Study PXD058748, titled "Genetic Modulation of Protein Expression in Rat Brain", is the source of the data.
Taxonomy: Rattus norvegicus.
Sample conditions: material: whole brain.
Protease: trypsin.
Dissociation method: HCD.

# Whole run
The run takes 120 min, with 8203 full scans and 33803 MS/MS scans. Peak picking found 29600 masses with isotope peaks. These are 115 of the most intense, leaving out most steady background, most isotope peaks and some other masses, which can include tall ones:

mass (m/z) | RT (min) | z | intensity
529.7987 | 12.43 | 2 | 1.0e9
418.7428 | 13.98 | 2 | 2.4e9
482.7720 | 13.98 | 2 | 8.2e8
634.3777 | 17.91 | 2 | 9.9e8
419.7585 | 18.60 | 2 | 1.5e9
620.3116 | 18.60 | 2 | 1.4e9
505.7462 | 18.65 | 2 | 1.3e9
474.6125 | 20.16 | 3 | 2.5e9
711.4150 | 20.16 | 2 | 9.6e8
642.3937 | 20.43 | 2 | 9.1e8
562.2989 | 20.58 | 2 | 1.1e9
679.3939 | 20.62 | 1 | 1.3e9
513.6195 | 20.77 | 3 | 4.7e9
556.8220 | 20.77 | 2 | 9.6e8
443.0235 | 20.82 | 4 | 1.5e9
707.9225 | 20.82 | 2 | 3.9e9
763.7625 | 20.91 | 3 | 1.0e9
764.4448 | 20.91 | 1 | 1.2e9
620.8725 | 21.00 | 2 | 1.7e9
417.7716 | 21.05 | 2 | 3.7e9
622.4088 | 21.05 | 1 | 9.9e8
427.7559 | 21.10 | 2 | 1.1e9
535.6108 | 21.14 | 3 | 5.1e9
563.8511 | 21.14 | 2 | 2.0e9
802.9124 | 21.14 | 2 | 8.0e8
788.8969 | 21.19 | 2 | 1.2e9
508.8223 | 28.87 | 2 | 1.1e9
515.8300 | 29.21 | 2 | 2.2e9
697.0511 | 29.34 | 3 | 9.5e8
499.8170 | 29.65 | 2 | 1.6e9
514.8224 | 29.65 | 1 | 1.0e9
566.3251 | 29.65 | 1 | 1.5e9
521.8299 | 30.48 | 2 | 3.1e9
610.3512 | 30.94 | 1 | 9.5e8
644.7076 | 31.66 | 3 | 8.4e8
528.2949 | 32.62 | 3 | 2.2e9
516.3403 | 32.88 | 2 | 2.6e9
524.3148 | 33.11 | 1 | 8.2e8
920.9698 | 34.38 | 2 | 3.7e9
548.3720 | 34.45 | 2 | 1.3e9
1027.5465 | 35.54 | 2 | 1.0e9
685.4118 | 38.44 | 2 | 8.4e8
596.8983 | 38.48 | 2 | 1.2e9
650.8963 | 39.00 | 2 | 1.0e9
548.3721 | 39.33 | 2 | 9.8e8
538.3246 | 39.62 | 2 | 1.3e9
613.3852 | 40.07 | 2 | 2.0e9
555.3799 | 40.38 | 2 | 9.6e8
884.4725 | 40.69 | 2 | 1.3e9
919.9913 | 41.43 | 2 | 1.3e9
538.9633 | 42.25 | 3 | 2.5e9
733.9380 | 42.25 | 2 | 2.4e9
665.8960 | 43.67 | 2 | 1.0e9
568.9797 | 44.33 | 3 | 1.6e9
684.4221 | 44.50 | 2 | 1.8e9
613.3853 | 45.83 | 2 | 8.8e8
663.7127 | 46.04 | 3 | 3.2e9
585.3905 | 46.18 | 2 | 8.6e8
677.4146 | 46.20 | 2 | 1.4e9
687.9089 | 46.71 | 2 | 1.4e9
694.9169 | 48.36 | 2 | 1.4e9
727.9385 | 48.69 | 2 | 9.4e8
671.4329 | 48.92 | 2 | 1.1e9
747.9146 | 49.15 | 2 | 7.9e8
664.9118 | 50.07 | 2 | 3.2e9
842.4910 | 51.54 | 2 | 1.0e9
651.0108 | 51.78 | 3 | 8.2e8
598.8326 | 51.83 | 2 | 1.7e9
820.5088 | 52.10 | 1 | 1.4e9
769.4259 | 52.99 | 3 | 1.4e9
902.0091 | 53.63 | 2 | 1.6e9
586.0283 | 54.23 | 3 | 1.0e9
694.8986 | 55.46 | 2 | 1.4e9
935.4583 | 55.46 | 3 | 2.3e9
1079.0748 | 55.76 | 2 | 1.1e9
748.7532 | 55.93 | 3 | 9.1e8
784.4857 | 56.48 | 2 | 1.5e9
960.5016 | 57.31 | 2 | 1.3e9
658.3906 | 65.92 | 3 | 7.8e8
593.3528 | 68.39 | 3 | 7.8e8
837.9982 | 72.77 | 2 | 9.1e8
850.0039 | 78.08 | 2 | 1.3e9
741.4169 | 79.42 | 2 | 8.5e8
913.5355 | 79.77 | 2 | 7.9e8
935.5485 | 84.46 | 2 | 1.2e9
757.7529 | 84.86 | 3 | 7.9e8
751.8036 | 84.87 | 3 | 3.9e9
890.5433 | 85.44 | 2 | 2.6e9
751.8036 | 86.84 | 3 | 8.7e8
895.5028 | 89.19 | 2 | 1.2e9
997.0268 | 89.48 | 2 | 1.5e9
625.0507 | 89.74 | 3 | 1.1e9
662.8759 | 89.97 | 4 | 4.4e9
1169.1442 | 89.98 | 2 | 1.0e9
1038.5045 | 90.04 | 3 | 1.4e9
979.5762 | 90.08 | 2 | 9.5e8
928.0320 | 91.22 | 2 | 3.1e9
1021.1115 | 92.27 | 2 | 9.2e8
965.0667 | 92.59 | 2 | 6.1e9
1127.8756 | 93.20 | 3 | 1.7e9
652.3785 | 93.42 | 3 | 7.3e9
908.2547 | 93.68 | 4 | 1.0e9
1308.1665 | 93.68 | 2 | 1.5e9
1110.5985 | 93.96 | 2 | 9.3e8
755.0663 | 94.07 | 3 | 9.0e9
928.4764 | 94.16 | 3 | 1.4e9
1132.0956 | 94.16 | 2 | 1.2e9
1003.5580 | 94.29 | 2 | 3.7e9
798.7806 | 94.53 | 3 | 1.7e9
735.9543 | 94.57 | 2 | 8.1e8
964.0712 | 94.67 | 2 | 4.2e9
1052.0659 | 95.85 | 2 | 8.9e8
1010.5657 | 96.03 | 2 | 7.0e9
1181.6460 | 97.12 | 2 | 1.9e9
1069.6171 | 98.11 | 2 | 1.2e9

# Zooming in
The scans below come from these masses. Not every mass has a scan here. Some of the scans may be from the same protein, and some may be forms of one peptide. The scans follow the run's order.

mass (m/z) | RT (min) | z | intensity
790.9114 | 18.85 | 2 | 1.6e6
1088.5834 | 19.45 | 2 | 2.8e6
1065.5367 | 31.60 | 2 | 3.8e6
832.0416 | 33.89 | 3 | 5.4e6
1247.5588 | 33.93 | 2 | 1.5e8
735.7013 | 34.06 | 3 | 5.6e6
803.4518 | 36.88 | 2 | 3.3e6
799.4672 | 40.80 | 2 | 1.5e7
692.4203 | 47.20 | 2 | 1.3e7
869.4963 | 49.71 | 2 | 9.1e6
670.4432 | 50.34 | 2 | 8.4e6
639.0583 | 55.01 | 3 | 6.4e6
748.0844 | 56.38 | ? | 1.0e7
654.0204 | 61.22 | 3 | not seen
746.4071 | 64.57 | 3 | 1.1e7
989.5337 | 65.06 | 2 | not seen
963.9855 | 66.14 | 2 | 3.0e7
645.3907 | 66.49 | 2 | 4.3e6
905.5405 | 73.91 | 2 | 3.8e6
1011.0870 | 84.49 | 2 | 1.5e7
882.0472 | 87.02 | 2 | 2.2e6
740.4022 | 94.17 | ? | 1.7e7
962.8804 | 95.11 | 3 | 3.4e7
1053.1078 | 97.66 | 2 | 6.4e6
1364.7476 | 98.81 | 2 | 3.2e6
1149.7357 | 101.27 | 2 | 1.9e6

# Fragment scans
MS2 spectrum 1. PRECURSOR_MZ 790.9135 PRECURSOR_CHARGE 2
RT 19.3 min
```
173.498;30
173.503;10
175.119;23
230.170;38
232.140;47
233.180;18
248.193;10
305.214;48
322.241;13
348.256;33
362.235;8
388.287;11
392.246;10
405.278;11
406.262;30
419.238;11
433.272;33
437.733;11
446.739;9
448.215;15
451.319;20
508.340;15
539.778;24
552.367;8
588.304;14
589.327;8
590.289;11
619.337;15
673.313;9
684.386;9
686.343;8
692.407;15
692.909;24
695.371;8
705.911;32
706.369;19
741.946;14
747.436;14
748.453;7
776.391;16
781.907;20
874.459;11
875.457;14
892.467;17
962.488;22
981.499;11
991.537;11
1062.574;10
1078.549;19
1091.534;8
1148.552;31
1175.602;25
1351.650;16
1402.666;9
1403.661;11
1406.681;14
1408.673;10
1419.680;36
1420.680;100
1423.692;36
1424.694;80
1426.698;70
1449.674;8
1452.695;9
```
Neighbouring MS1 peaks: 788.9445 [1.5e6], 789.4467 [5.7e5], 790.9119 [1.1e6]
Ranking:
#1 (+304.21)-QGESVSVAASEGR (very strong, 99%)
Ions assigned: 175.119 y1 | 232.140 y2 | 305.214 whole tag | 405.278 a1 | 433.272 b1 | 448.215 y4 | 590.289 y6 | 619.337 b3 | 706.369 b4 | 776.391 y8 | 781.907 precursor-H2O^2 | 874.459 b6-H2O | 875.457 y9 | 892.467 b6 | 962.488 y10 | 991.537 b7 | 1062.574 b8 | 1091.534 y11 | 1148.552 y12

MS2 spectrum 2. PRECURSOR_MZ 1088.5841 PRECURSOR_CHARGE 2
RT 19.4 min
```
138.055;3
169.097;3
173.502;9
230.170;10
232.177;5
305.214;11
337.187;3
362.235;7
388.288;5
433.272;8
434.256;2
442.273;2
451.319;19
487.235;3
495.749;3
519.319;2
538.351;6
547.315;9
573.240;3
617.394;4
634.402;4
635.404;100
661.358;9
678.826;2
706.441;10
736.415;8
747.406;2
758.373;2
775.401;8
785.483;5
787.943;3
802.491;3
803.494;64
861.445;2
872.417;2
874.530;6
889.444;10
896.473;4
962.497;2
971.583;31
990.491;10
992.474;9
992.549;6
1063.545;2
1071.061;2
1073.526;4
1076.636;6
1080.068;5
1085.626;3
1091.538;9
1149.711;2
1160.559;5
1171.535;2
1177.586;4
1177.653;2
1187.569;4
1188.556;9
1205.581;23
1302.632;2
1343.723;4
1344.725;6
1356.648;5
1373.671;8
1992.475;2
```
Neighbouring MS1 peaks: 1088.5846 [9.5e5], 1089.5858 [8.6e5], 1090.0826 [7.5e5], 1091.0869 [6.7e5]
Ranking:
#1 (+304.21)-GANNNNTTNPAPAPSK(+304.21) (very strong, 99%)
Ions assigned: 169.097 internal PA | 305.214 whole tag | 337.187 internal PAPA | 362.235 b1 | 433.272 b2 | 451.319 y1 | 519.319 a3 | 538.351 y2 | 547.315 b3 | 617.394 y3-H2O | 635.404 y3 | 661.358 b4 | 706.441 y4 | 747.406 a5 | 758.373 b5-NH3 | 775.401 b5 | 785.483 y5-H2O | 803.494 y5 | 861.445 a6 | 872.417 b6-NH3 | 874.530 y6 | 889.444 b6 | 962.497 a7 | 971.583 y7 | 990.491 b7 | 1063.545 a8 | 1073.526 b8-H2O | 1080.068 precursor-NH3^2 | 1085.626 y8 | 1091.538 b8 | 1177.586 a9 | 1187.569 b9-H2O | 1188.556 b9-NH3 | 1205.581 b9 | 1302.632 b10 | 1356.648 b11-NH3 | 1373.671 b11

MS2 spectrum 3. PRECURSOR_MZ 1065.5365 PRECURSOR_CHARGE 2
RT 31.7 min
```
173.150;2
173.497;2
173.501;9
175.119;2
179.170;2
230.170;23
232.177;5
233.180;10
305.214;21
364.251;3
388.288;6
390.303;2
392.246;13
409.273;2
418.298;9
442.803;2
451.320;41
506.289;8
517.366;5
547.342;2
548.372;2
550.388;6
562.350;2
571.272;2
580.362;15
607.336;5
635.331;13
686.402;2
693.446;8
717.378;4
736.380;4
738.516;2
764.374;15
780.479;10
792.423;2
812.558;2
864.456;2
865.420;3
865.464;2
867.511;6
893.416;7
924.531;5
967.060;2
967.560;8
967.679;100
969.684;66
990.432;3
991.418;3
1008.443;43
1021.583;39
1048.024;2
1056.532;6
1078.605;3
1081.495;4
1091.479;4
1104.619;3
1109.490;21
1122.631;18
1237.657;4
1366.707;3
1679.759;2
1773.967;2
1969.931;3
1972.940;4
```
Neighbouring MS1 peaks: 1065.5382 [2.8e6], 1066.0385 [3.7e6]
Ranking:
#1 (+304.21)-SNEEEDTPGSSLEK(+304.21) (very strong, 99%)
Ions assigned: 305.214 whole tag | 364.251 a1 | 392.246 b1 | 451.320 y1 | 506.289 b2 | 562.350 y2-H2O | 571.272 internal PGSSLE | 580.362 y2 | 607.336 a3 | 635.331 b3 | 693.446 y3 | 736.380 a4 | 764.374 b4 | 780.479 y4 | 865.420 a5 | 867.511 y5 | 893.416 b5 | 924.531 y6 | 990.432 b6-H2O | 991.418 b6-NH3 | 1008.443 b6 | 1021.583 y7 | 1056.532 precursor-H2O^2 | 1081.495 a7 | 1091.479 b7-H2O | 1104.619 y8-H2O | 1109.490 b7 | 1122.631 y8 | 1237.657 y9 | 1366.707 y10 | 1679.759 b13

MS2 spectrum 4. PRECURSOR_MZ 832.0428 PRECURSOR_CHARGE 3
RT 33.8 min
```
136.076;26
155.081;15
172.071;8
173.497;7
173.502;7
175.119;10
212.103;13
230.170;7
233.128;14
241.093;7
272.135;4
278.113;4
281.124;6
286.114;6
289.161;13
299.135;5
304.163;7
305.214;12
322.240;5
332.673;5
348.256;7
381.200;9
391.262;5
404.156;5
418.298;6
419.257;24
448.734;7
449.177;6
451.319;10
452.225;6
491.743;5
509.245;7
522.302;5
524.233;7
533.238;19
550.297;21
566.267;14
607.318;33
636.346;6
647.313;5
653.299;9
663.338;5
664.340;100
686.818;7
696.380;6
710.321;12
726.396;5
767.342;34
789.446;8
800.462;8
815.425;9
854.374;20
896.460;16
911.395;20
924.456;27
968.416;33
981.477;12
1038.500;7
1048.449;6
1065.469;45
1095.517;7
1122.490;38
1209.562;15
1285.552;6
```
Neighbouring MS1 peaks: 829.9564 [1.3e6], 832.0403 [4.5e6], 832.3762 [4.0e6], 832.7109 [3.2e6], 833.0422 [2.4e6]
Ranking:
#1 (+304.21)-NMGGPYGGGNYGPGGSGGSGGYGGR (very strong, 99%)
Ions assigned: 136.076 imm Y | 155.081 internal GP | 172.071 internal GN | 175.119 y1 | 212.103 internal GGP | 272.135 y3-NH3 | 278.113 internal NY | 286.114 internal GGGN | 289.161 y3 | 299.135 internal PGGS | 305.214 whole tag | 391.262 a1 | 419.257 b1 | 452.225 y4 | 509.245 y5 | 522.302 a2 | 524.233 y13-H2O^2 | 533.238 y13^2 | 550.297 b2 | 566.267 y6 | 607.318 b3 | 636.346 a4 | 647.313 b4-NH3 | 653.299 y7 | 664.340 b4 | 710.321 y8 | 767.342 y9 | 854.374 y10 | 896.460 a6 | 911.395 y11 | 924.456 b6 | 968.416 y12 | 981.477 b7 | 1038.500 b8 | 1048.449 y13-NH3 | 1065.469 y13 | 1095.517 b9 | 1122.490 y14 | 1209.562 b10 | 1285.552 y15

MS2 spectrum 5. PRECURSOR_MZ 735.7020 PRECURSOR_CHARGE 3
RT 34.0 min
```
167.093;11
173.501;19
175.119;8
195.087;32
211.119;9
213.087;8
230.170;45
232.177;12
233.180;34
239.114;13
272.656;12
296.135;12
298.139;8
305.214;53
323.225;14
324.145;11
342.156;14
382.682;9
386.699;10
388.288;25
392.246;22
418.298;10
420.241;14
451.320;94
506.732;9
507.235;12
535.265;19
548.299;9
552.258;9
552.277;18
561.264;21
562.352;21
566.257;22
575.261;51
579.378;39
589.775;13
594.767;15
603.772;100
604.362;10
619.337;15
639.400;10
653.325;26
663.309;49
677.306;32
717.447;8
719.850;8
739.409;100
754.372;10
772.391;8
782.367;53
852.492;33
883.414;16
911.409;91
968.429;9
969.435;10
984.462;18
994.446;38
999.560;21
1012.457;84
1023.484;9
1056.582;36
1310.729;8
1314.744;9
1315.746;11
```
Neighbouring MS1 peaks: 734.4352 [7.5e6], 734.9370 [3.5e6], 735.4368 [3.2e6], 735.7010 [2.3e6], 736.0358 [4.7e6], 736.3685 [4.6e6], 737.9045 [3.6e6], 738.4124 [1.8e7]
Ranking:
#1 (+304.21)-SC(+57.02)TEETHGFIC(+57.02)QK(+304.21) (very strong, 99%)
Ions assigned: 167.093 internal HG-CO | 195.087 internal HG | 211.119 internal TH-CO | 239.114 internal TH | 296.135 internal THG | 305.214 whole tag | 342.156 internal HGF | 392.246 b1 | 451.320 y1 | 552.277 b2 | 562.352 y2-NH3 | 566.257 b7-H2O^2 | 575.261 b7^2 | 579.378 y2 | 594.767 b8-H2O^2 | 603.772 b8^2 | 653.325 b3 | 677.306 b9^2 | 739.409 y3 | 754.372 a4 | 782.367 b4 | 852.492 y4 | 883.414 a5 | 911.409 b5 | 984.462 a6 | 994.446 b6-H2O | 999.560 y5 | 1012.457 b6 | 1056.582 y6

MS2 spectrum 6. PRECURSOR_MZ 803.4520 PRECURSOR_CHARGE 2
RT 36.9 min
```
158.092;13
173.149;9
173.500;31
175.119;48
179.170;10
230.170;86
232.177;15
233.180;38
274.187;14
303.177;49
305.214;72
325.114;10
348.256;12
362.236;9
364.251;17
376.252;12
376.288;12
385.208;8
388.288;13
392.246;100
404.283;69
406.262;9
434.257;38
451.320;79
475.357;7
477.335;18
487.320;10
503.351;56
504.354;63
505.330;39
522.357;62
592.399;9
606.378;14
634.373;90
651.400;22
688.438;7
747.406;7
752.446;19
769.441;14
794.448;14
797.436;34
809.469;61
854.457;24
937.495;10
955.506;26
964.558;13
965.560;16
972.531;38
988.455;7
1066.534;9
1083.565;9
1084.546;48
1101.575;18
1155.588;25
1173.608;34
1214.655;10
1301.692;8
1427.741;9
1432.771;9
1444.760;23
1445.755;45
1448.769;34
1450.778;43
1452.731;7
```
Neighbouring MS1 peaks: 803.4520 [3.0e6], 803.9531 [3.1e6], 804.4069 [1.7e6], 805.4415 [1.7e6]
Ranking:
#1 (+304.21)-TLDYGTEAK(+304.21) (weak, 50%)
#2 (+304.21)-TLDYTGEAK(+304.21) (very weak, 25%)
The peaks leave doubt about the order of one residue pair.
Ions assigned for the leading candidate: 305.214 whole tag | 406.262 b1 | 451.320 y1 | 505.330 y2-NH3 | 522.357 y2 | 606.378 a3 | 634.373 b3 | 651.400 y3 | 752.446 y4 | 769.441 a4 | 794.448 precursor-H2O^2 | 797.436 b4 | 809.469 y5 | 854.457 b5 | 937.495 b6-H2O | 955.506 b6 | 972.531 y6 | 1066.534 b7-H2O | 1084.546 b7 | 1155.588 b8

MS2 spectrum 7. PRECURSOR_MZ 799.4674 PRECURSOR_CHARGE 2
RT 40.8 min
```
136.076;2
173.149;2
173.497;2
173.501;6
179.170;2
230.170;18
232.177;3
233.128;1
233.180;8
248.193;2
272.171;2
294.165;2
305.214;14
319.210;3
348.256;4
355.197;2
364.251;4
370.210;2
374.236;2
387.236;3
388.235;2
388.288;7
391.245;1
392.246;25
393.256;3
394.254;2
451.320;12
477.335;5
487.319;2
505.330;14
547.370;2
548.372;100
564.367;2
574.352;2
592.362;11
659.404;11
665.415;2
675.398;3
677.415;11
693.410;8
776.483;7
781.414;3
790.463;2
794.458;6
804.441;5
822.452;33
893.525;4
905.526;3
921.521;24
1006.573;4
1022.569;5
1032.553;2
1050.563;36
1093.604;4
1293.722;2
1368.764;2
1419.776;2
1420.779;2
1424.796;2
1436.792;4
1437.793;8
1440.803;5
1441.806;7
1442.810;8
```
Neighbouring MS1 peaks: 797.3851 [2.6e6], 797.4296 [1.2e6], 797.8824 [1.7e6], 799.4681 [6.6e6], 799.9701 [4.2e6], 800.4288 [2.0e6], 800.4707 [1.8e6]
Ranking:
#1 (+304.21)-SLSTEVEPK(+304.21) (very strong, 99%)
Ions assigned: 305.214 whole tag | 364.251 a1 | 392.246 b1 | 451.320 y1 | 477.335 a2 | 487.319 b2-H2O | 505.330 b2 | 548.372 y2 | 564.367 a3 | 574.352 b3-H2O | 592.362 b3 | 659.404 y3-H2O | 665.415 a4 | 675.398 b4-H2O | 677.415 y3 | 693.410 b4 | 776.483 y4 | 790.463 precursor-H2O^2 | 794.458 a5 | 804.441 b5-H2O | 822.452 b5 | 893.525 a6 | 905.526 y5 | 921.521 b6 | 1006.573 y6 | 1022.569 a7 | 1032.553 b7-H2O | 1050.563 b7 | 1093.604 y7

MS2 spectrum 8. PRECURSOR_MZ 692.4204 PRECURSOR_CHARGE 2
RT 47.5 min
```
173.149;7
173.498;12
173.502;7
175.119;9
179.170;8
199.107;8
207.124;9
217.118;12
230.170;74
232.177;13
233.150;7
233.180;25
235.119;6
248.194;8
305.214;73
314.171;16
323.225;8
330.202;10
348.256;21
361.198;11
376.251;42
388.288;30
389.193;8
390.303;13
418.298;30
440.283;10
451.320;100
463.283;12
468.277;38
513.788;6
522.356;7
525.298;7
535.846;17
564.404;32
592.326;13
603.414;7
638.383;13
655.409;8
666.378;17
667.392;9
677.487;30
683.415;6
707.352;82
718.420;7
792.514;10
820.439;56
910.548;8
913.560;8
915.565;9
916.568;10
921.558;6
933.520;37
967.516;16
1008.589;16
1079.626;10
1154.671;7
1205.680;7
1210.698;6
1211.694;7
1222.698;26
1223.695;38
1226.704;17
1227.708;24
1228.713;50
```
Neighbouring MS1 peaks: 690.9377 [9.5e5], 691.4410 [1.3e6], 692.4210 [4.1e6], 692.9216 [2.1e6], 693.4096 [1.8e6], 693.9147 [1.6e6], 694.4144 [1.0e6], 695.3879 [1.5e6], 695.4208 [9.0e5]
Ranking:
#1 (+304.21)-ASEDLLK(+304.21) (moderate, 65%)
#2 (+304.21)-ASEDIIK(+304.21) (very weak, 15%)
#3 (+304.21)-ASEDLIK(+304.21) (very weak, 15%)
These differ only by I and L, which have the same mass.
Ions assigned for the leading candidate: 305.214 whole tag | 348.256 a1 | 376.251 b1 | 451.320 y1 | 463.283 b2 | 564.404 y2 | 592.326 b3 | 677.487 y3 | 683.415 precursor-H2O^2 | 707.352 b4 | 792.514 y4 | 820.439 b5 | 921.558 y5 | 933.520 b6 | 1008.589 y6

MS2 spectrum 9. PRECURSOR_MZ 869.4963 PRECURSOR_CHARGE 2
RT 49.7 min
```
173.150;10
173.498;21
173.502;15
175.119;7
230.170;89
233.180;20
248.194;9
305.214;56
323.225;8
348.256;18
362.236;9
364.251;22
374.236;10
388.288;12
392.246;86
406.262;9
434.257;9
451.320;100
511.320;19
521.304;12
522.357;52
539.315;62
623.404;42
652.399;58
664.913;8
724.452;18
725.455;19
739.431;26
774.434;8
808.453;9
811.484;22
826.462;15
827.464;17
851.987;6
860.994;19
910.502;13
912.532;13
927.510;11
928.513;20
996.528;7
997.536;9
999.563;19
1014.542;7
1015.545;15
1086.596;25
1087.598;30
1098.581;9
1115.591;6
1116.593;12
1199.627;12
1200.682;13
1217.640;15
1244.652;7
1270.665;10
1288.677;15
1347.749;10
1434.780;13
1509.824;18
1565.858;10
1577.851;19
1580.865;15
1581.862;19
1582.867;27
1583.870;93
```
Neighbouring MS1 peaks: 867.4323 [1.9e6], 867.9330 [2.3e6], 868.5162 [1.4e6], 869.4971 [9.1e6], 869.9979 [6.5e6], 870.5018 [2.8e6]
Ranking:
#1 (+304.21)-SFLSSTSTTAK(+304.21) (very strong, 99%)
Ions assigned: 305.214 whole tag | 364.251 a1 | 392.246 b1 | 451.320 y1 | 511.320 a2 | 521.304 b2-H2O | 522.357 y2 | 539.315 b2 | 623.404 y3 | 652.399 b3 | 724.452 y4 | 739.431 b4 | 808.453 b5-H2O | 811.484 y5 | 826.462 b5 | 912.532 y6 | 927.510 b6 | 996.528 b7-H2O | 999.563 y7 | 1014.542 b7 | 1086.596 y8 | 1087.598 a8 | 1115.591 b8

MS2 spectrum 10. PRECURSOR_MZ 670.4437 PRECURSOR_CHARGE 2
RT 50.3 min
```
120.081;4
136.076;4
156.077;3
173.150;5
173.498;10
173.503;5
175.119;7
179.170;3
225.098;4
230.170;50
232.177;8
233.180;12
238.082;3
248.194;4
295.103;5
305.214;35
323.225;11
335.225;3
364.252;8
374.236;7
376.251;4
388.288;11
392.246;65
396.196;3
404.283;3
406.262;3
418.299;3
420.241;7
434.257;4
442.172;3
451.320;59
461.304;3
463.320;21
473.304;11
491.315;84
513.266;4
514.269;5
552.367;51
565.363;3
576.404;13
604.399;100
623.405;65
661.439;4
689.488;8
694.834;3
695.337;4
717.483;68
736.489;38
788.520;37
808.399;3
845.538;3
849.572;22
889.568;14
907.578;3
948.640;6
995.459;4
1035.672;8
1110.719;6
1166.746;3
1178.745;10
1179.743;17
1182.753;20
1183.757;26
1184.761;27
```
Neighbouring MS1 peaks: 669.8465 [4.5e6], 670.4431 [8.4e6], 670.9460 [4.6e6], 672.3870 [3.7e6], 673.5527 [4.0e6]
Ranking:
#1 (+304.21)-SVIIATK(+304.21) (very strong, 99%)
Ions assigned: 305.214 whole tag | 364.252 a1 | 392.246 b1 | 451.320 y1 | 463.320 a2 | 473.304 b2-H2O | 491.315 b2 | 552.367 y2 | 576.404 a3 | 604.399 b3 | 623.405 y3 | 661.439 precursor-H2O^2 | 689.488 a4 | 717.483 b4 | 736.489 y4 | 788.520 b5 | 849.572 y5 | 889.568 b6 | 948.640 y6

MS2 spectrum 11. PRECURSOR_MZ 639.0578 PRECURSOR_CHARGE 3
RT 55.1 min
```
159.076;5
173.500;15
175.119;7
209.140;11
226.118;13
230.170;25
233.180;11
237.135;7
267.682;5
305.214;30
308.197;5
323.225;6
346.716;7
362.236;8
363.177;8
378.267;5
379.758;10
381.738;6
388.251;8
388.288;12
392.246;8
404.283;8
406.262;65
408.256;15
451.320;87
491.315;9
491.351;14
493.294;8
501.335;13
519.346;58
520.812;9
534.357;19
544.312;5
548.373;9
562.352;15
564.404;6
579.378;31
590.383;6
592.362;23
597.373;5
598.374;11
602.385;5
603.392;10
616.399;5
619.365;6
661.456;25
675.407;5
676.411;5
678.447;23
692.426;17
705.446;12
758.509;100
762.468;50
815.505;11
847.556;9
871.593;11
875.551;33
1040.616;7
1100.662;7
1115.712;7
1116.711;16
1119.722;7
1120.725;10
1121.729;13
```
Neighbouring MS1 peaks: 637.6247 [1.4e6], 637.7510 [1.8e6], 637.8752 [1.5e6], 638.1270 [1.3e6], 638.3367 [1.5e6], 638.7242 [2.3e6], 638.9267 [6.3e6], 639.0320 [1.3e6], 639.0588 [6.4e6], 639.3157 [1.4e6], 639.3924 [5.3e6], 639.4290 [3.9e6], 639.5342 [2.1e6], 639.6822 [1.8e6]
Ranking:
#1 (+304.21)-STVLGLPQHVQK(+304.21) (very strong, 99%)
Ions assigned: 305.214 whole tag | 363.177 internal PQH | 392.246 b1 | 408.256 y4^2 | 451.320 y1 | 493.294 b2 | 520.812 y6^2 | 562.352 y2-NH3 | 579.378 y2 | 592.362 b3 | 619.365 b9^2 | 678.447 y3 | 705.446 b4 | 762.468 b5 | 815.505 y4 | 847.556 a6 | 875.551 b6 | 1040.616 y6 | 1100.662 b8

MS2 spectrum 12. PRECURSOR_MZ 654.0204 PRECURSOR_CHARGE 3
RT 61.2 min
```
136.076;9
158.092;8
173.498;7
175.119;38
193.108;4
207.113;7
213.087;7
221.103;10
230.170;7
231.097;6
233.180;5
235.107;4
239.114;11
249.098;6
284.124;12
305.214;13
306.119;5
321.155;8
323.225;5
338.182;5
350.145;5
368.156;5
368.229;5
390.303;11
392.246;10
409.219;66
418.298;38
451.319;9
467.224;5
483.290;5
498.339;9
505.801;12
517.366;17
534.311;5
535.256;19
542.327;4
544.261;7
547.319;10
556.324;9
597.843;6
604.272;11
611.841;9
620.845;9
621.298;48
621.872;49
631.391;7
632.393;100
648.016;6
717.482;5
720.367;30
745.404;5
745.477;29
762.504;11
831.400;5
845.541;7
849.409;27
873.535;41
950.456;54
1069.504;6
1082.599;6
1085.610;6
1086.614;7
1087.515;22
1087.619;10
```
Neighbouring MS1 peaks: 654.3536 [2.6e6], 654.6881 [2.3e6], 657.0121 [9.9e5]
Ranking:
#1 (+304.21)-IVDLQHTEVPDAYR (very strong, 99%)
Ions assigned: 136.076 imm Y | 158.092 y1-NH3 | 175.119 y1 | 207.113 internal AY-CO | 213.087 internal PD | 221.103 internal HT-H2O | 231.097 internal TE | 235.107 internal AY | 239.114 internal HT | 284.124 internal PDA | 305.214 whole tag | 321.155 y2-NH3 | 338.182 y2 | 350.145 internal HTE-H2O | 368.156 internal HTE | 390.303 a1 | 409.219 y3 | 418.298 b1 | 467.224 internal HTEV | 505.801 b6^2 | 517.366 b2 | 535.256 y9-H2O^2 | 544.261 y9^2 | 547.319 b7-H2O^2 | 556.324 b7^2 | 604.272 y5-NH3 | 611.841 b8-H2O^2 | 620.845 b8^2 | 621.298 y5 | 632.393 b3 | 648.016 precursor-H2O^3 | 717.482 a4 | 720.367 y6 | 745.477 b4 | 831.400 y7-H2O | 845.541 a5 | 849.409 y7 | 873.535 b5 | 950.456 y8 | 1069.504 y9-H2O | 1087.515 y9

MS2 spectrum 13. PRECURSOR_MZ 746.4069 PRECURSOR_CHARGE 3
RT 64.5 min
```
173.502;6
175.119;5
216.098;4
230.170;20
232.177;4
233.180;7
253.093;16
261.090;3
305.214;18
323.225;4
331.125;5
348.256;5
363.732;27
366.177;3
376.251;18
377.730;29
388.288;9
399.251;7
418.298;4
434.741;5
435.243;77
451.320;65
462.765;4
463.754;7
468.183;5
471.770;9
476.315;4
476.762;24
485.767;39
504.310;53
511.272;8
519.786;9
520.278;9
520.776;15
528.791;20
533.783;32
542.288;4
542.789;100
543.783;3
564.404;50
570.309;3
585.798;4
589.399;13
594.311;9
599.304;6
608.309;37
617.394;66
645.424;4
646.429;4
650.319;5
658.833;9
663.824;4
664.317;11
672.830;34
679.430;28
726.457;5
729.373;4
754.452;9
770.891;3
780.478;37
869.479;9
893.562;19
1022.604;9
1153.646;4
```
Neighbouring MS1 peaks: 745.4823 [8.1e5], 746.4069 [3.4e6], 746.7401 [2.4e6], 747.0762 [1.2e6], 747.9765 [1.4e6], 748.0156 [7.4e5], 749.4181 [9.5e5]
Ranking:
#1 (+304.21)-AQLHDTNMELTDLK(+304.21) (very strong, 99%)
Ions assigned: 216.098 internal TN | 253.093 internal HD | 261.090 internal ME | 305.214 whole tag | 331.125 internal DTN | 348.256 a1 | 366.177 internal LHD | 376.251 b1 | 377.730 b4^2 | 435.243 b5^2 | 451.320 y1 | 468.183 internal HDTN | 476.315 a2 | 476.762 b6-H2O^2 | 485.767 b6^2 | 504.310 b2 | 533.783 b7-H2O^2 | 542.789 b7^2 | 564.404 y2 | 589.399 a3 | 599.304 b8-H2O^2 | 608.309 b8^2 | 617.394 b3 | 663.824 b9-H2O^2 | 664.317 b9-NH3^2 | 672.830 b9^2 | 679.430 y3 | 726.457 a4 | 729.373 b10^2 | 754.452 b4 | 770.891 b11-H2O^2 | 780.478 y4 | 869.479 b5 | 893.562 y5 | 1022.604 y6 | 1153.646 y7

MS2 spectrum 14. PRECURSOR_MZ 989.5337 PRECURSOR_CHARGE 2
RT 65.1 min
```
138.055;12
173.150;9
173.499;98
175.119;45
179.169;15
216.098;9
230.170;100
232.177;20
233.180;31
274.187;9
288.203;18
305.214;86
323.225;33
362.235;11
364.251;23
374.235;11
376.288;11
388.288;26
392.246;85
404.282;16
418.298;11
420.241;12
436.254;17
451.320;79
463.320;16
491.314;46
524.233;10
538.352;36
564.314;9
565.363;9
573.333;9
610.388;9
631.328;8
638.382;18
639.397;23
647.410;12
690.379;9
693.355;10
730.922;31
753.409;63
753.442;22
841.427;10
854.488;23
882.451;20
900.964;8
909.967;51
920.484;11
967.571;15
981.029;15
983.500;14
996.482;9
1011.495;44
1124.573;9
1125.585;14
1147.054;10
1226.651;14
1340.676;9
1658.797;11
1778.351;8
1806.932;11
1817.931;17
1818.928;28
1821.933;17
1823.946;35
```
Ranking:
#1 (+304.21)-SVFDEELTNTSK(+304.21) (very strong, 99%)
Ions assigned: 305.214 whole tag | 364.251 a1 | 392.246 b1 | 451.320 y1 | 463.320 a2 | 491.314 b2 | 538.352 y2 | 610.388 a3 | 638.382 b3 | 639.397 y3 | 753.409 b4 | 753.442 y4 | 854.488 y5 | 882.451 b5 | 967.571 y6 | 981.029 precursor-NH3^2 | 983.500 a6 | 1011.495 b6 | 1124.573 b7 | 1340.676 y9

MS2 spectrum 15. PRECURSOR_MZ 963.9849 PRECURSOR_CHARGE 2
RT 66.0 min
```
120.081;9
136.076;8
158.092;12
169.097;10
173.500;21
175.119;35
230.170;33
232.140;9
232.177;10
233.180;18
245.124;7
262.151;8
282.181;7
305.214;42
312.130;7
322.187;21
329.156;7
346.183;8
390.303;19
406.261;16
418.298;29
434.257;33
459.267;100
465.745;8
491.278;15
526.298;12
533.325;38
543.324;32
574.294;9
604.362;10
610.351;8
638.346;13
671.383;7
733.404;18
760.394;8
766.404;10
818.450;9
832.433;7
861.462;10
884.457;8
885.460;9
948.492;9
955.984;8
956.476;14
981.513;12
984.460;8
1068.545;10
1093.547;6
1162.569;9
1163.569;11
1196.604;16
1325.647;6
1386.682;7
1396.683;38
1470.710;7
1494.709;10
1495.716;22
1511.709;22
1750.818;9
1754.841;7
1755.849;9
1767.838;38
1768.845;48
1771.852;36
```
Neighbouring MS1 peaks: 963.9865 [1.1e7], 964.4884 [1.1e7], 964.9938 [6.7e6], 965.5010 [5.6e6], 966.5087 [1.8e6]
Ranking:
#1 (+304.21)-EGFQGC(+57.02)LASVDLNGR (very strong, 99%)
Ions assigned: 120.081 imm F | 158.092 y1-NH3 | 175.119 y1 | 232.140 y2 | 305.214 whole tag | 329.156 y3-NH3 | 346.183 y3 | 406.261 a1 | 434.257 b1 | 459.267 y4 | 491.278 b2 | 574.294 y5 | 610.351 a3 | 638.346 b3 | 760.394 y7 | 766.404 b4

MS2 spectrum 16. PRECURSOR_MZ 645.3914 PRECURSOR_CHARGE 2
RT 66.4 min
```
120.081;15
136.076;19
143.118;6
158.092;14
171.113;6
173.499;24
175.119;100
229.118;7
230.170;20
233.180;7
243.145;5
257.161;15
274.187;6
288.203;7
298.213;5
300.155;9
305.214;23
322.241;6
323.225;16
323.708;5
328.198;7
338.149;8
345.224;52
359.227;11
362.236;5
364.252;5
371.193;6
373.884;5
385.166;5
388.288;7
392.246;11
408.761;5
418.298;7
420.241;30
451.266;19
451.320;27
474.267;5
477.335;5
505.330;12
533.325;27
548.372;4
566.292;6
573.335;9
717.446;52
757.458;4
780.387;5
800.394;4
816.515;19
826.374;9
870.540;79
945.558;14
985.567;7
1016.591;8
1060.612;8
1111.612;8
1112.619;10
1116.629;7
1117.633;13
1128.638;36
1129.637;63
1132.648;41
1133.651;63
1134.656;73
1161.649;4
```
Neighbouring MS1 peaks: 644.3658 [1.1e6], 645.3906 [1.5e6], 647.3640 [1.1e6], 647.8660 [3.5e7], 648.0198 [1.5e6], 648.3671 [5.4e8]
Ranking:
#1 (+304.21)-DLLAVEAVR (very strong, 99%)
Ions assigned: 143.118 internal AV-CO | 158.092 y1-NH3 | 171.113 internal AV | 175.119 y1 | 229.118 internal VE | 257.161 y2-NH3 | 274.187 y2 | 298.213 internal LLA | 300.155 internal AVE | 305.214 whole tag | 328.198 y3-NH3 | 345.224 y3 | 371.193 internal AVEA | 392.246 a1 | 420.241 b1 | 474.267 y4 | 505.330 a2 | 533.325 b2 | 573.335 y5 | 717.446 b4 | 757.458 y7 | 816.515 b5 | 870.540 y8 | 945.558 b6 | 1016.591 b7

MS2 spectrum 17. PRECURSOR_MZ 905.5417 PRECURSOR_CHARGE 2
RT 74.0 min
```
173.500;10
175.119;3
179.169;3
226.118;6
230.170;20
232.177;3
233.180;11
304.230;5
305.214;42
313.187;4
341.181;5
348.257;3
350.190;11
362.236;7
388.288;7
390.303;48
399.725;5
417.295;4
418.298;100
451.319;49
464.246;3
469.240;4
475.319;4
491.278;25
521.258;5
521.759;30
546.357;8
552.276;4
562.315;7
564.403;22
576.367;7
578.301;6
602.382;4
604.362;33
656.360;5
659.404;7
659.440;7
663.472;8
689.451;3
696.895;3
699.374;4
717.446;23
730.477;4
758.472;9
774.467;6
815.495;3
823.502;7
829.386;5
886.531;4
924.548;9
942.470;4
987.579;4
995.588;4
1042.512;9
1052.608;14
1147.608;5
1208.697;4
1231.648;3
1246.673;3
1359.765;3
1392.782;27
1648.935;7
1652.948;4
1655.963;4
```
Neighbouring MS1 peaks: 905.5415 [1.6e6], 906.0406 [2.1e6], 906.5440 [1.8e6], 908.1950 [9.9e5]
Ranking:
#1 (+304.21)-LPSGVGATC(+57.02)VLK(+304.21) (very strong, 99%)
Ions assigned: 305.214 whole tag | 341.181 internal PSGV | 390.303 a1 | 418.298 b1 | 451.319 y1 | 469.240 internal PSGVGA | 564.403 y2 | 602.382 b3 | 659.404 b4 | 663.472 y3 | 696.895 y11^2 | 730.477 a5 | 758.472 b5 | 815.495 b6 | 823.502 y4 | 886.531 b7 | 924.548 y5 | 987.579 b8 | 995.588 y6 | 1052.608 y7 | 1147.608 b9 | 1208.697 y9 | 1246.673 b10 | 1359.765 b11 | 1392.782 y11

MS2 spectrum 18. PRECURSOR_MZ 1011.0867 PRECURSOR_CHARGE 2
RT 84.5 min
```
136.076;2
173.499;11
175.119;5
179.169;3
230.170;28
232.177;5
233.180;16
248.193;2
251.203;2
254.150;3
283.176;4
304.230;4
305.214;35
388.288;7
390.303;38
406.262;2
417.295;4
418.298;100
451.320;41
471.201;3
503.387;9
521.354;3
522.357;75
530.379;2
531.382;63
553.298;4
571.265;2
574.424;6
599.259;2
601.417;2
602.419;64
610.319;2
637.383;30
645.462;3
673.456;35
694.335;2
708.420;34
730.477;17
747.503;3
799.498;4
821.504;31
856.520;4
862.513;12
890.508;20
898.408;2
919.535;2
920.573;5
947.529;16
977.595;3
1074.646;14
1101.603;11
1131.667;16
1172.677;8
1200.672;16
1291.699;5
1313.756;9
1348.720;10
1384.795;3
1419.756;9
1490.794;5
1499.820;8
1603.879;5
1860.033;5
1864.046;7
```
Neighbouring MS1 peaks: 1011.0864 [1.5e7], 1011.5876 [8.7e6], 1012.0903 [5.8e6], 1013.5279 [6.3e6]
Ranking:
#1 (+304.21)-LLAAGC(+57.02)GPGVLADAK(+304.21) (very strong, 99%)
Ions assigned: 254.150 internal PGV | 305.214 whole tag | 390.303 a1 | 418.298 b1 | 451.320 y1 | 503.387 a2 | 522.357 y2 | 531.382 b2 | 553.298 internal PGVLAD | 574.424 a3 | 602.419 b3 | 637.383 y3 | 645.462 a4 | 673.456 b4 | 708.420 y4 | 730.477 b5 | 821.504 y5 | 862.513 a6 | 890.508 b6 | 919.535 a7 | 920.573 y6 | 947.529 b7 | 977.595 y7 | 1074.646 y8 | 1101.603 b9 | 1131.667 y9 | 1172.677 a10 | 1200.672 b10 | 1291.699 y10 | 1313.756 b11 | 1348.720 y11 | 1384.795 b12 | 1419.756 y12 | 1490.794 y13 | 1499.820 b13 | 1603.879 y14

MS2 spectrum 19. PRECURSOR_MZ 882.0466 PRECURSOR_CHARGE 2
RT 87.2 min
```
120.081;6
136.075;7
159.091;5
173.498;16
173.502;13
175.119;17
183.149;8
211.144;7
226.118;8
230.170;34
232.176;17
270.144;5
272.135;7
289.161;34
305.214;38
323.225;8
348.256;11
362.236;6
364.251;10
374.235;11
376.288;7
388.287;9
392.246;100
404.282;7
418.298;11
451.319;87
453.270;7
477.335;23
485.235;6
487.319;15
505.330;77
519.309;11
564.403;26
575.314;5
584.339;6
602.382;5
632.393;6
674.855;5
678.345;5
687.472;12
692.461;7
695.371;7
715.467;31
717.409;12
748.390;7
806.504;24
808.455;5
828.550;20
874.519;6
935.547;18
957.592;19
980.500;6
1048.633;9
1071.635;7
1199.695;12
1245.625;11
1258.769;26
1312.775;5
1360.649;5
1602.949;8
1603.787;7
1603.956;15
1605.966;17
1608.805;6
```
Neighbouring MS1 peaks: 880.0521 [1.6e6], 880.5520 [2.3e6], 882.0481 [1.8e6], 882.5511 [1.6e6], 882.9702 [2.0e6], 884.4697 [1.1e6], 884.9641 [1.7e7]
Ranking:
#1 (+304.21)-SLPLLENQIK(+304.21) (very strong, 99%)
Ions assigned: 183.149 internal LP-CO | 211.144 internal LP | 305.214 whole tag | 364.251 a1 | 392.246 b1 | 451.319 y1 | 453.270 internal PLLE | 477.335 a2 | 485.235 internal LENQ | 487.319 b2-H2O | 505.330 b2 | 564.403 y2 | 602.382 b3 | 687.472 a4 | 692.461 y3 | 695.371 internal PLLENQ | 715.467 b4 | 806.504 y4 | 828.550 b5 | 935.547 y5 | 957.592 b6 | 1048.633 y6 | 1071.635 b7 | 1199.695 b8 | 1258.769 y8 | 1312.775 b9

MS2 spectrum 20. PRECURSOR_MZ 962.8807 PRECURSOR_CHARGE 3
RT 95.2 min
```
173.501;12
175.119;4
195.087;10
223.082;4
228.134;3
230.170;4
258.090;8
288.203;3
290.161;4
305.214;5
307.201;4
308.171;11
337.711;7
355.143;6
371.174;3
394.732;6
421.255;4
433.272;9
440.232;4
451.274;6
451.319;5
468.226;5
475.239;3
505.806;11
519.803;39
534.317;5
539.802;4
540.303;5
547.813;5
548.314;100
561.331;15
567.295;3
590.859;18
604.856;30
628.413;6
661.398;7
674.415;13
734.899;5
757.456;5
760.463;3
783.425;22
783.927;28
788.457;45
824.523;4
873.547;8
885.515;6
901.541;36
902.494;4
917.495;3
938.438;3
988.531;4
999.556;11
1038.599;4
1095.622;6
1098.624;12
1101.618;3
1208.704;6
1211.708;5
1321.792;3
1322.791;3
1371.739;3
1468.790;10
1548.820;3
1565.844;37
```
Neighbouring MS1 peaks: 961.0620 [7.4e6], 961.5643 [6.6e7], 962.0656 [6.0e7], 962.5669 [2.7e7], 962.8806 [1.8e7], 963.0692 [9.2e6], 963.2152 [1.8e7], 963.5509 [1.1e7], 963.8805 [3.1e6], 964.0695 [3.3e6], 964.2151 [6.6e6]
Ranking:
#1 (+304.21)-QQLNIHGLLPPC(+57.02)IVNQEIQVLR (very strong, 99%)
Ions assigned: 175.119 y1 | 195.087 internal HG | 228.134 internal LN | 258.090 internal PC(+57.02) | 288.203 y2 | 305.214 whole tag | 308.171 internal IHG | 355.143 internal PPC(+57.02) | 371.174 internal PC(+57.02)I | 421.255 internal IHGL | 433.272 b1 | 468.226 internal LPPC(+57.02) | 519.803 b6^2 | 539.802 b7-NH3^2 | 540.303 b7-NH3^2 iso1 | 548.314 b7^2 | 561.331 b2 | 567.295 internal PPC(+57.02)IV | 604.856 b8^2 | 628.413 y5 | 661.398 b9^2 | 674.415 b3 | 734.899 y12^2 | 757.456 y6 | 760.463 a4 | 783.425 y13^2 | 783.927 y13^2 iso1 | 788.457 b4 | 873.547 a5 | 885.515 y7 | 901.541 b5 | 999.556 y8 | 1038.599 b6 | 1095.622 b7 | 1098.624 y9 | 1208.704 b8 | 1211.708 y10 | 1321.792 b9 | 1322.791 b9 iso1 | 1371.739 y11 | 1468.790 y12 | 1548.820 y13-NH3 | 1565.844 y13

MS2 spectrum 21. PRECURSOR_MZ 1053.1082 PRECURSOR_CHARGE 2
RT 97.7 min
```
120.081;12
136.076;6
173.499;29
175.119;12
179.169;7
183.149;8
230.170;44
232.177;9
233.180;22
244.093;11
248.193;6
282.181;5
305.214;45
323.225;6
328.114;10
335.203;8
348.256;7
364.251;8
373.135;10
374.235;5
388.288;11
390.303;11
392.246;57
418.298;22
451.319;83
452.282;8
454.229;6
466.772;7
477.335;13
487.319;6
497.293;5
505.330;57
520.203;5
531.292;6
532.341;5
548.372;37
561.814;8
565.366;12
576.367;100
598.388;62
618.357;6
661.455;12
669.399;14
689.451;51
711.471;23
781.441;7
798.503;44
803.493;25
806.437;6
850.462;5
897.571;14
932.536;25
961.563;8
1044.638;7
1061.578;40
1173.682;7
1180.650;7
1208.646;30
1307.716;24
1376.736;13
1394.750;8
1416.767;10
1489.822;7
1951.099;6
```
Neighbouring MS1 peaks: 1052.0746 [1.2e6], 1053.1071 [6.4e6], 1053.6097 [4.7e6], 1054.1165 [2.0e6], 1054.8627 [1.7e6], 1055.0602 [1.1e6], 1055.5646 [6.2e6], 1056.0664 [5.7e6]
Ranking:
#1 (+304.21)-SLAINEEFVSIFK(+304.21) (very strong, 99%)
Ions assigned: 120.081 imm F | 244.093 internal NE | 305.214 whole tag | 364.251 a1 | 373.135 internal NEE | 392.246 b1 | 451.319 y1 | 477.335 a2 | 487.319 b2-H2O | 505.330 b2 | 520.203 internal NEEF | 548.372 a3 | 576.367 b3 | 598.388 y2 | 661.455 a4 | 689.451 b4 | 711.471 y3 | 798.503 y4 | 803.493 b5 | 897.571 y5 | 932.536 b6 | 1044.638 y6 | 1061.578 b7 | 1173.682 y7 | 1180.650 a8 | 1208.646 b8 | 1307.716 b9 | 1376.736 b10-H2O | 1394.750 b10 | 1416.767 y9 | 1489.822 b11-H2O

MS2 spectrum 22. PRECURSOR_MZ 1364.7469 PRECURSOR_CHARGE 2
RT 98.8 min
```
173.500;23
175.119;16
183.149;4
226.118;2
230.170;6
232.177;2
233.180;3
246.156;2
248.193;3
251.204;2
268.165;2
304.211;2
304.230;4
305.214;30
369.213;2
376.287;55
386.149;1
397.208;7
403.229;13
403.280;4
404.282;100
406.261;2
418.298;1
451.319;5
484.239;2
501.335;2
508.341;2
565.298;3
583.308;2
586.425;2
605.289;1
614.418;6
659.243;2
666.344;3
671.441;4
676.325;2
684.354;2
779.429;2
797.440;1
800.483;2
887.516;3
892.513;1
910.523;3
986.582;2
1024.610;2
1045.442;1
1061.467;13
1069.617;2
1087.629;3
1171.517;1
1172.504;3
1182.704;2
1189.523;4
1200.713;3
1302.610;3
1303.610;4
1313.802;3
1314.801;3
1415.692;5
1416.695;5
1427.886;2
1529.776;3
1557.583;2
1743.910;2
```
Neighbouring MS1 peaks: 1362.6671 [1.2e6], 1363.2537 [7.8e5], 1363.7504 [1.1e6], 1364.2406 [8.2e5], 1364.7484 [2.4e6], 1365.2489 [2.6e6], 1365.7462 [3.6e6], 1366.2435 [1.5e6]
Ranking:
#1 (+304.21)-VPLGESVTLLLIQPQC(+57.02)ASDLDR (very strong, 99%)
Ions assigned: 175.119 y1 | 226.118 internal QP | 268.165 internal PLG | 305.214 whole tag | 376.287 a1 | 386.149 internal PQC(+57.02) | 397.208 internal PLGE | 403.229 y3 | 404.282 b1 | 484.239 internal PLGES | 501.335 b2 | 583.308 internal PLGESV | 586.425 a3 | 605.289 y5 | 614.418 b3 | 659.243 internal PQC(+57.02)ASD | 671.441 b4 | 676.325 y6 | 800.483 b5 | 887.516 b6 | 986.582 b7 | 1061.467 y9 | 1069.617 b8-H2O | 1087.629 b8 | 1171.517 y10-H2O | 1172.504 y10-NH3 | 1182.704 b9-H2O | 1189.523 y10 | 1200.713 b9 | 1302.610 y11 | 1303.610 y11 iso1 | 1313.802 b10 | 1314.801 b10 iso1 | 1415.692 y12 | 1416.695 y12 iso1

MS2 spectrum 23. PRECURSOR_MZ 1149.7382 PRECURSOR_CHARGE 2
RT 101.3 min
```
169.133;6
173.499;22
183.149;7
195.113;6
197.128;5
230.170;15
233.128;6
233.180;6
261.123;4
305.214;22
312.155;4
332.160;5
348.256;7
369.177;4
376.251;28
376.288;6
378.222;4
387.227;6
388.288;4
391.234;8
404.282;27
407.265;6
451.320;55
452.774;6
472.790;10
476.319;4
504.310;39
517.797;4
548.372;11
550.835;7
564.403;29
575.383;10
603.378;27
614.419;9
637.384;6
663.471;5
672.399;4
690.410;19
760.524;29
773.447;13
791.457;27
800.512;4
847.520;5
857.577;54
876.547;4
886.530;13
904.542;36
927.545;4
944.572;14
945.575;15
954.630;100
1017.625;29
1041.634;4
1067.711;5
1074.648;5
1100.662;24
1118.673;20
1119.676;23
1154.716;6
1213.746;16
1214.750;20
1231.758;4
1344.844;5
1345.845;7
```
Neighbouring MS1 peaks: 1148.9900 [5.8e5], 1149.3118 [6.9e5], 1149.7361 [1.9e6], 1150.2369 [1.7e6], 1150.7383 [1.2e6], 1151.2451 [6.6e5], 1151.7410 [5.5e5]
Ranking:
#1 (+304.21)-AQVSTLLTLLPPPVLK(+304.21) (very strong, 99%)
Ions assigned: 169.133 internal PV-CO | 195.113 internal PP | 197.128 internal PV | 305.214 whole tag | 348.256 a1 | 376.251 b1 | 391.234 internal PPPV | 407.265 internal PPVL | 451.320 y1 | 476.319 a2 | 504.310 b2 | 564.403 y2 | 575.383 a3 | 603.378 b3 | 663.471 y3 | 672.399 b4-H2O | 690.410 b4 | 760.524 y4 | 773.447 b5-H2O | 791.457 b5 | 857.577 y5 | 876.547 a6 | 886.530 b6-H2O | 904.542 b6 | 954.630 y6 | 1017.625 b7 | 1067.711 y7 | 1100.662 b8-H2O | 1118.673 b8 | 1119.676 b8 iso1 | 1213.746 b9-H2O | 1214.750 b9-H2O iso1 | 1231.758 b9 | 1344.844 b10 | 1345.845 b10 iso1

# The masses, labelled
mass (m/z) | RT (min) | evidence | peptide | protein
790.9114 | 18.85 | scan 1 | (+304.21)-QGESVSVAASEGR | Lrba
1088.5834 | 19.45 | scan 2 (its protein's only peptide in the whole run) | (+304.21)-GANNNNTTNPAPAPSK(+304.21) | Glra1 (rests on one peptide)
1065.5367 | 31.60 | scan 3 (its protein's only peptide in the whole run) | (+304.21)-SNEEEDTPGSSLEK(+304.21) | Svil (rests on one peptide)
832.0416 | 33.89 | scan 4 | (+304.21)-NMGGPYGGGNYGPGGSGGSGGYGGR | Hnrnpa2b1
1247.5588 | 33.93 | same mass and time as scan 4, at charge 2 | (+304.21)-NMGGPYGGGNYGPGGSGGSGGYGGR | Hnrnpa2b1
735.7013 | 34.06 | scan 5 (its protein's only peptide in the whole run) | (+304.21)-SC(+57.02)TEETHGFIC(+57.02)QK(+304.21) | Mrc2 (rests on one peptide)
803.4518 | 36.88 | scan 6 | (+304.21)-TLDYGTEAK(+304.21) (uncertain) | -
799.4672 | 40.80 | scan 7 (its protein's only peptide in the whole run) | (+304.21)-SLSTEVEPK(+304.21) | Tex2 (rests on one peptide)
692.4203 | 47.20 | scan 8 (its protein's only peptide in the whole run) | (+304.21)-ASEDLLK(+304.21) (I or L uncertain) | Nme1 (rests on one peptide)
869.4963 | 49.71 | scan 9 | (+304.21)-SFLSSTSTTAK(+304.21) | Ppp1r12a
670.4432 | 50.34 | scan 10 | (+304.21)-SVIIATK(+304.21) | Lrba
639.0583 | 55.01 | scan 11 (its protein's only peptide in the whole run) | (+304.21)-STVLGLPQHVQK(+304.21) | Nhsl3 (rests on one peptide)
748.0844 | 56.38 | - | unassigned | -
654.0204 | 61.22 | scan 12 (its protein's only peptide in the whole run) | (+304.21)-IVDLQHTEVPDAYR | Natd1 (rests on one peptide)
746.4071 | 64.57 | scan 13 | (+304.21)-AQLHDTNMELTDLK(+304.21) | Ppp1r12a
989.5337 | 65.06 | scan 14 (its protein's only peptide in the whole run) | (+304.21)-SVFDEELTNTSK(+304.21) | Ddx27 (rests on one peptide)
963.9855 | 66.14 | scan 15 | (+304.21)-EGFQGC(+57.02)LASVDLNGR | Nrxn1
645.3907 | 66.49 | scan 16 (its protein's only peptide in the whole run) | (+304.21)-DLLAVEAVR | Arhgef40 (rests on one peptide)
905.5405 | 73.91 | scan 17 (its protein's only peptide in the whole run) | (+304.21)-LPSGVGATC(+57.02)VLK(+304.21) | Abca2 (rests on one peptide)
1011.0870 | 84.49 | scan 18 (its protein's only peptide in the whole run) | (+304.21)-LLAAGC(+57.02)GPGVLADAK(+304.21) | Phaf1 (rests on one peptide)
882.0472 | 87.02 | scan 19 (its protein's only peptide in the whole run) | (+304.21)-SLPLLENQIK(+304.21) | Mx2 (or a close relative) (rests on one peptide)
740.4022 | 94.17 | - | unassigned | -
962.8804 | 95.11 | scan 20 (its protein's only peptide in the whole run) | (+304.21)-QQLNIHGLLPPC(+57.02)IVNQEIQVLR | Me1 (rests on one peptide)
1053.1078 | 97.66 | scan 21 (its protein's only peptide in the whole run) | (+304.21)-SLAINEEFVSIFK(+304.21) | Cog6 (rests on one peptide)
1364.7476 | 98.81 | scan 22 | (+304.21)-VPLGESVTLLLIQPQC(+57.02)ASDLDR | Agt
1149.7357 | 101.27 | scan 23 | (+304.21)-AQVSTLLTLLPPPVLK(+304.21) | Trappc14

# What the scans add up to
- Scans 1 and 10: 2 peptides of Lipopolysaccharide-responsive and beige-like anchor protein (Lrba, A0A0G2JYR4). These scans cover residues 1152-1164 and 1751-1757 of its 2883 residues.
- Scans 9 and 13: 2 peptides of Protein phosphatase 1 regulatory subunit 12A (Ppp1r12a, Q10728). These scans cover residues 585-595 and 950-963 of its 1032 residues.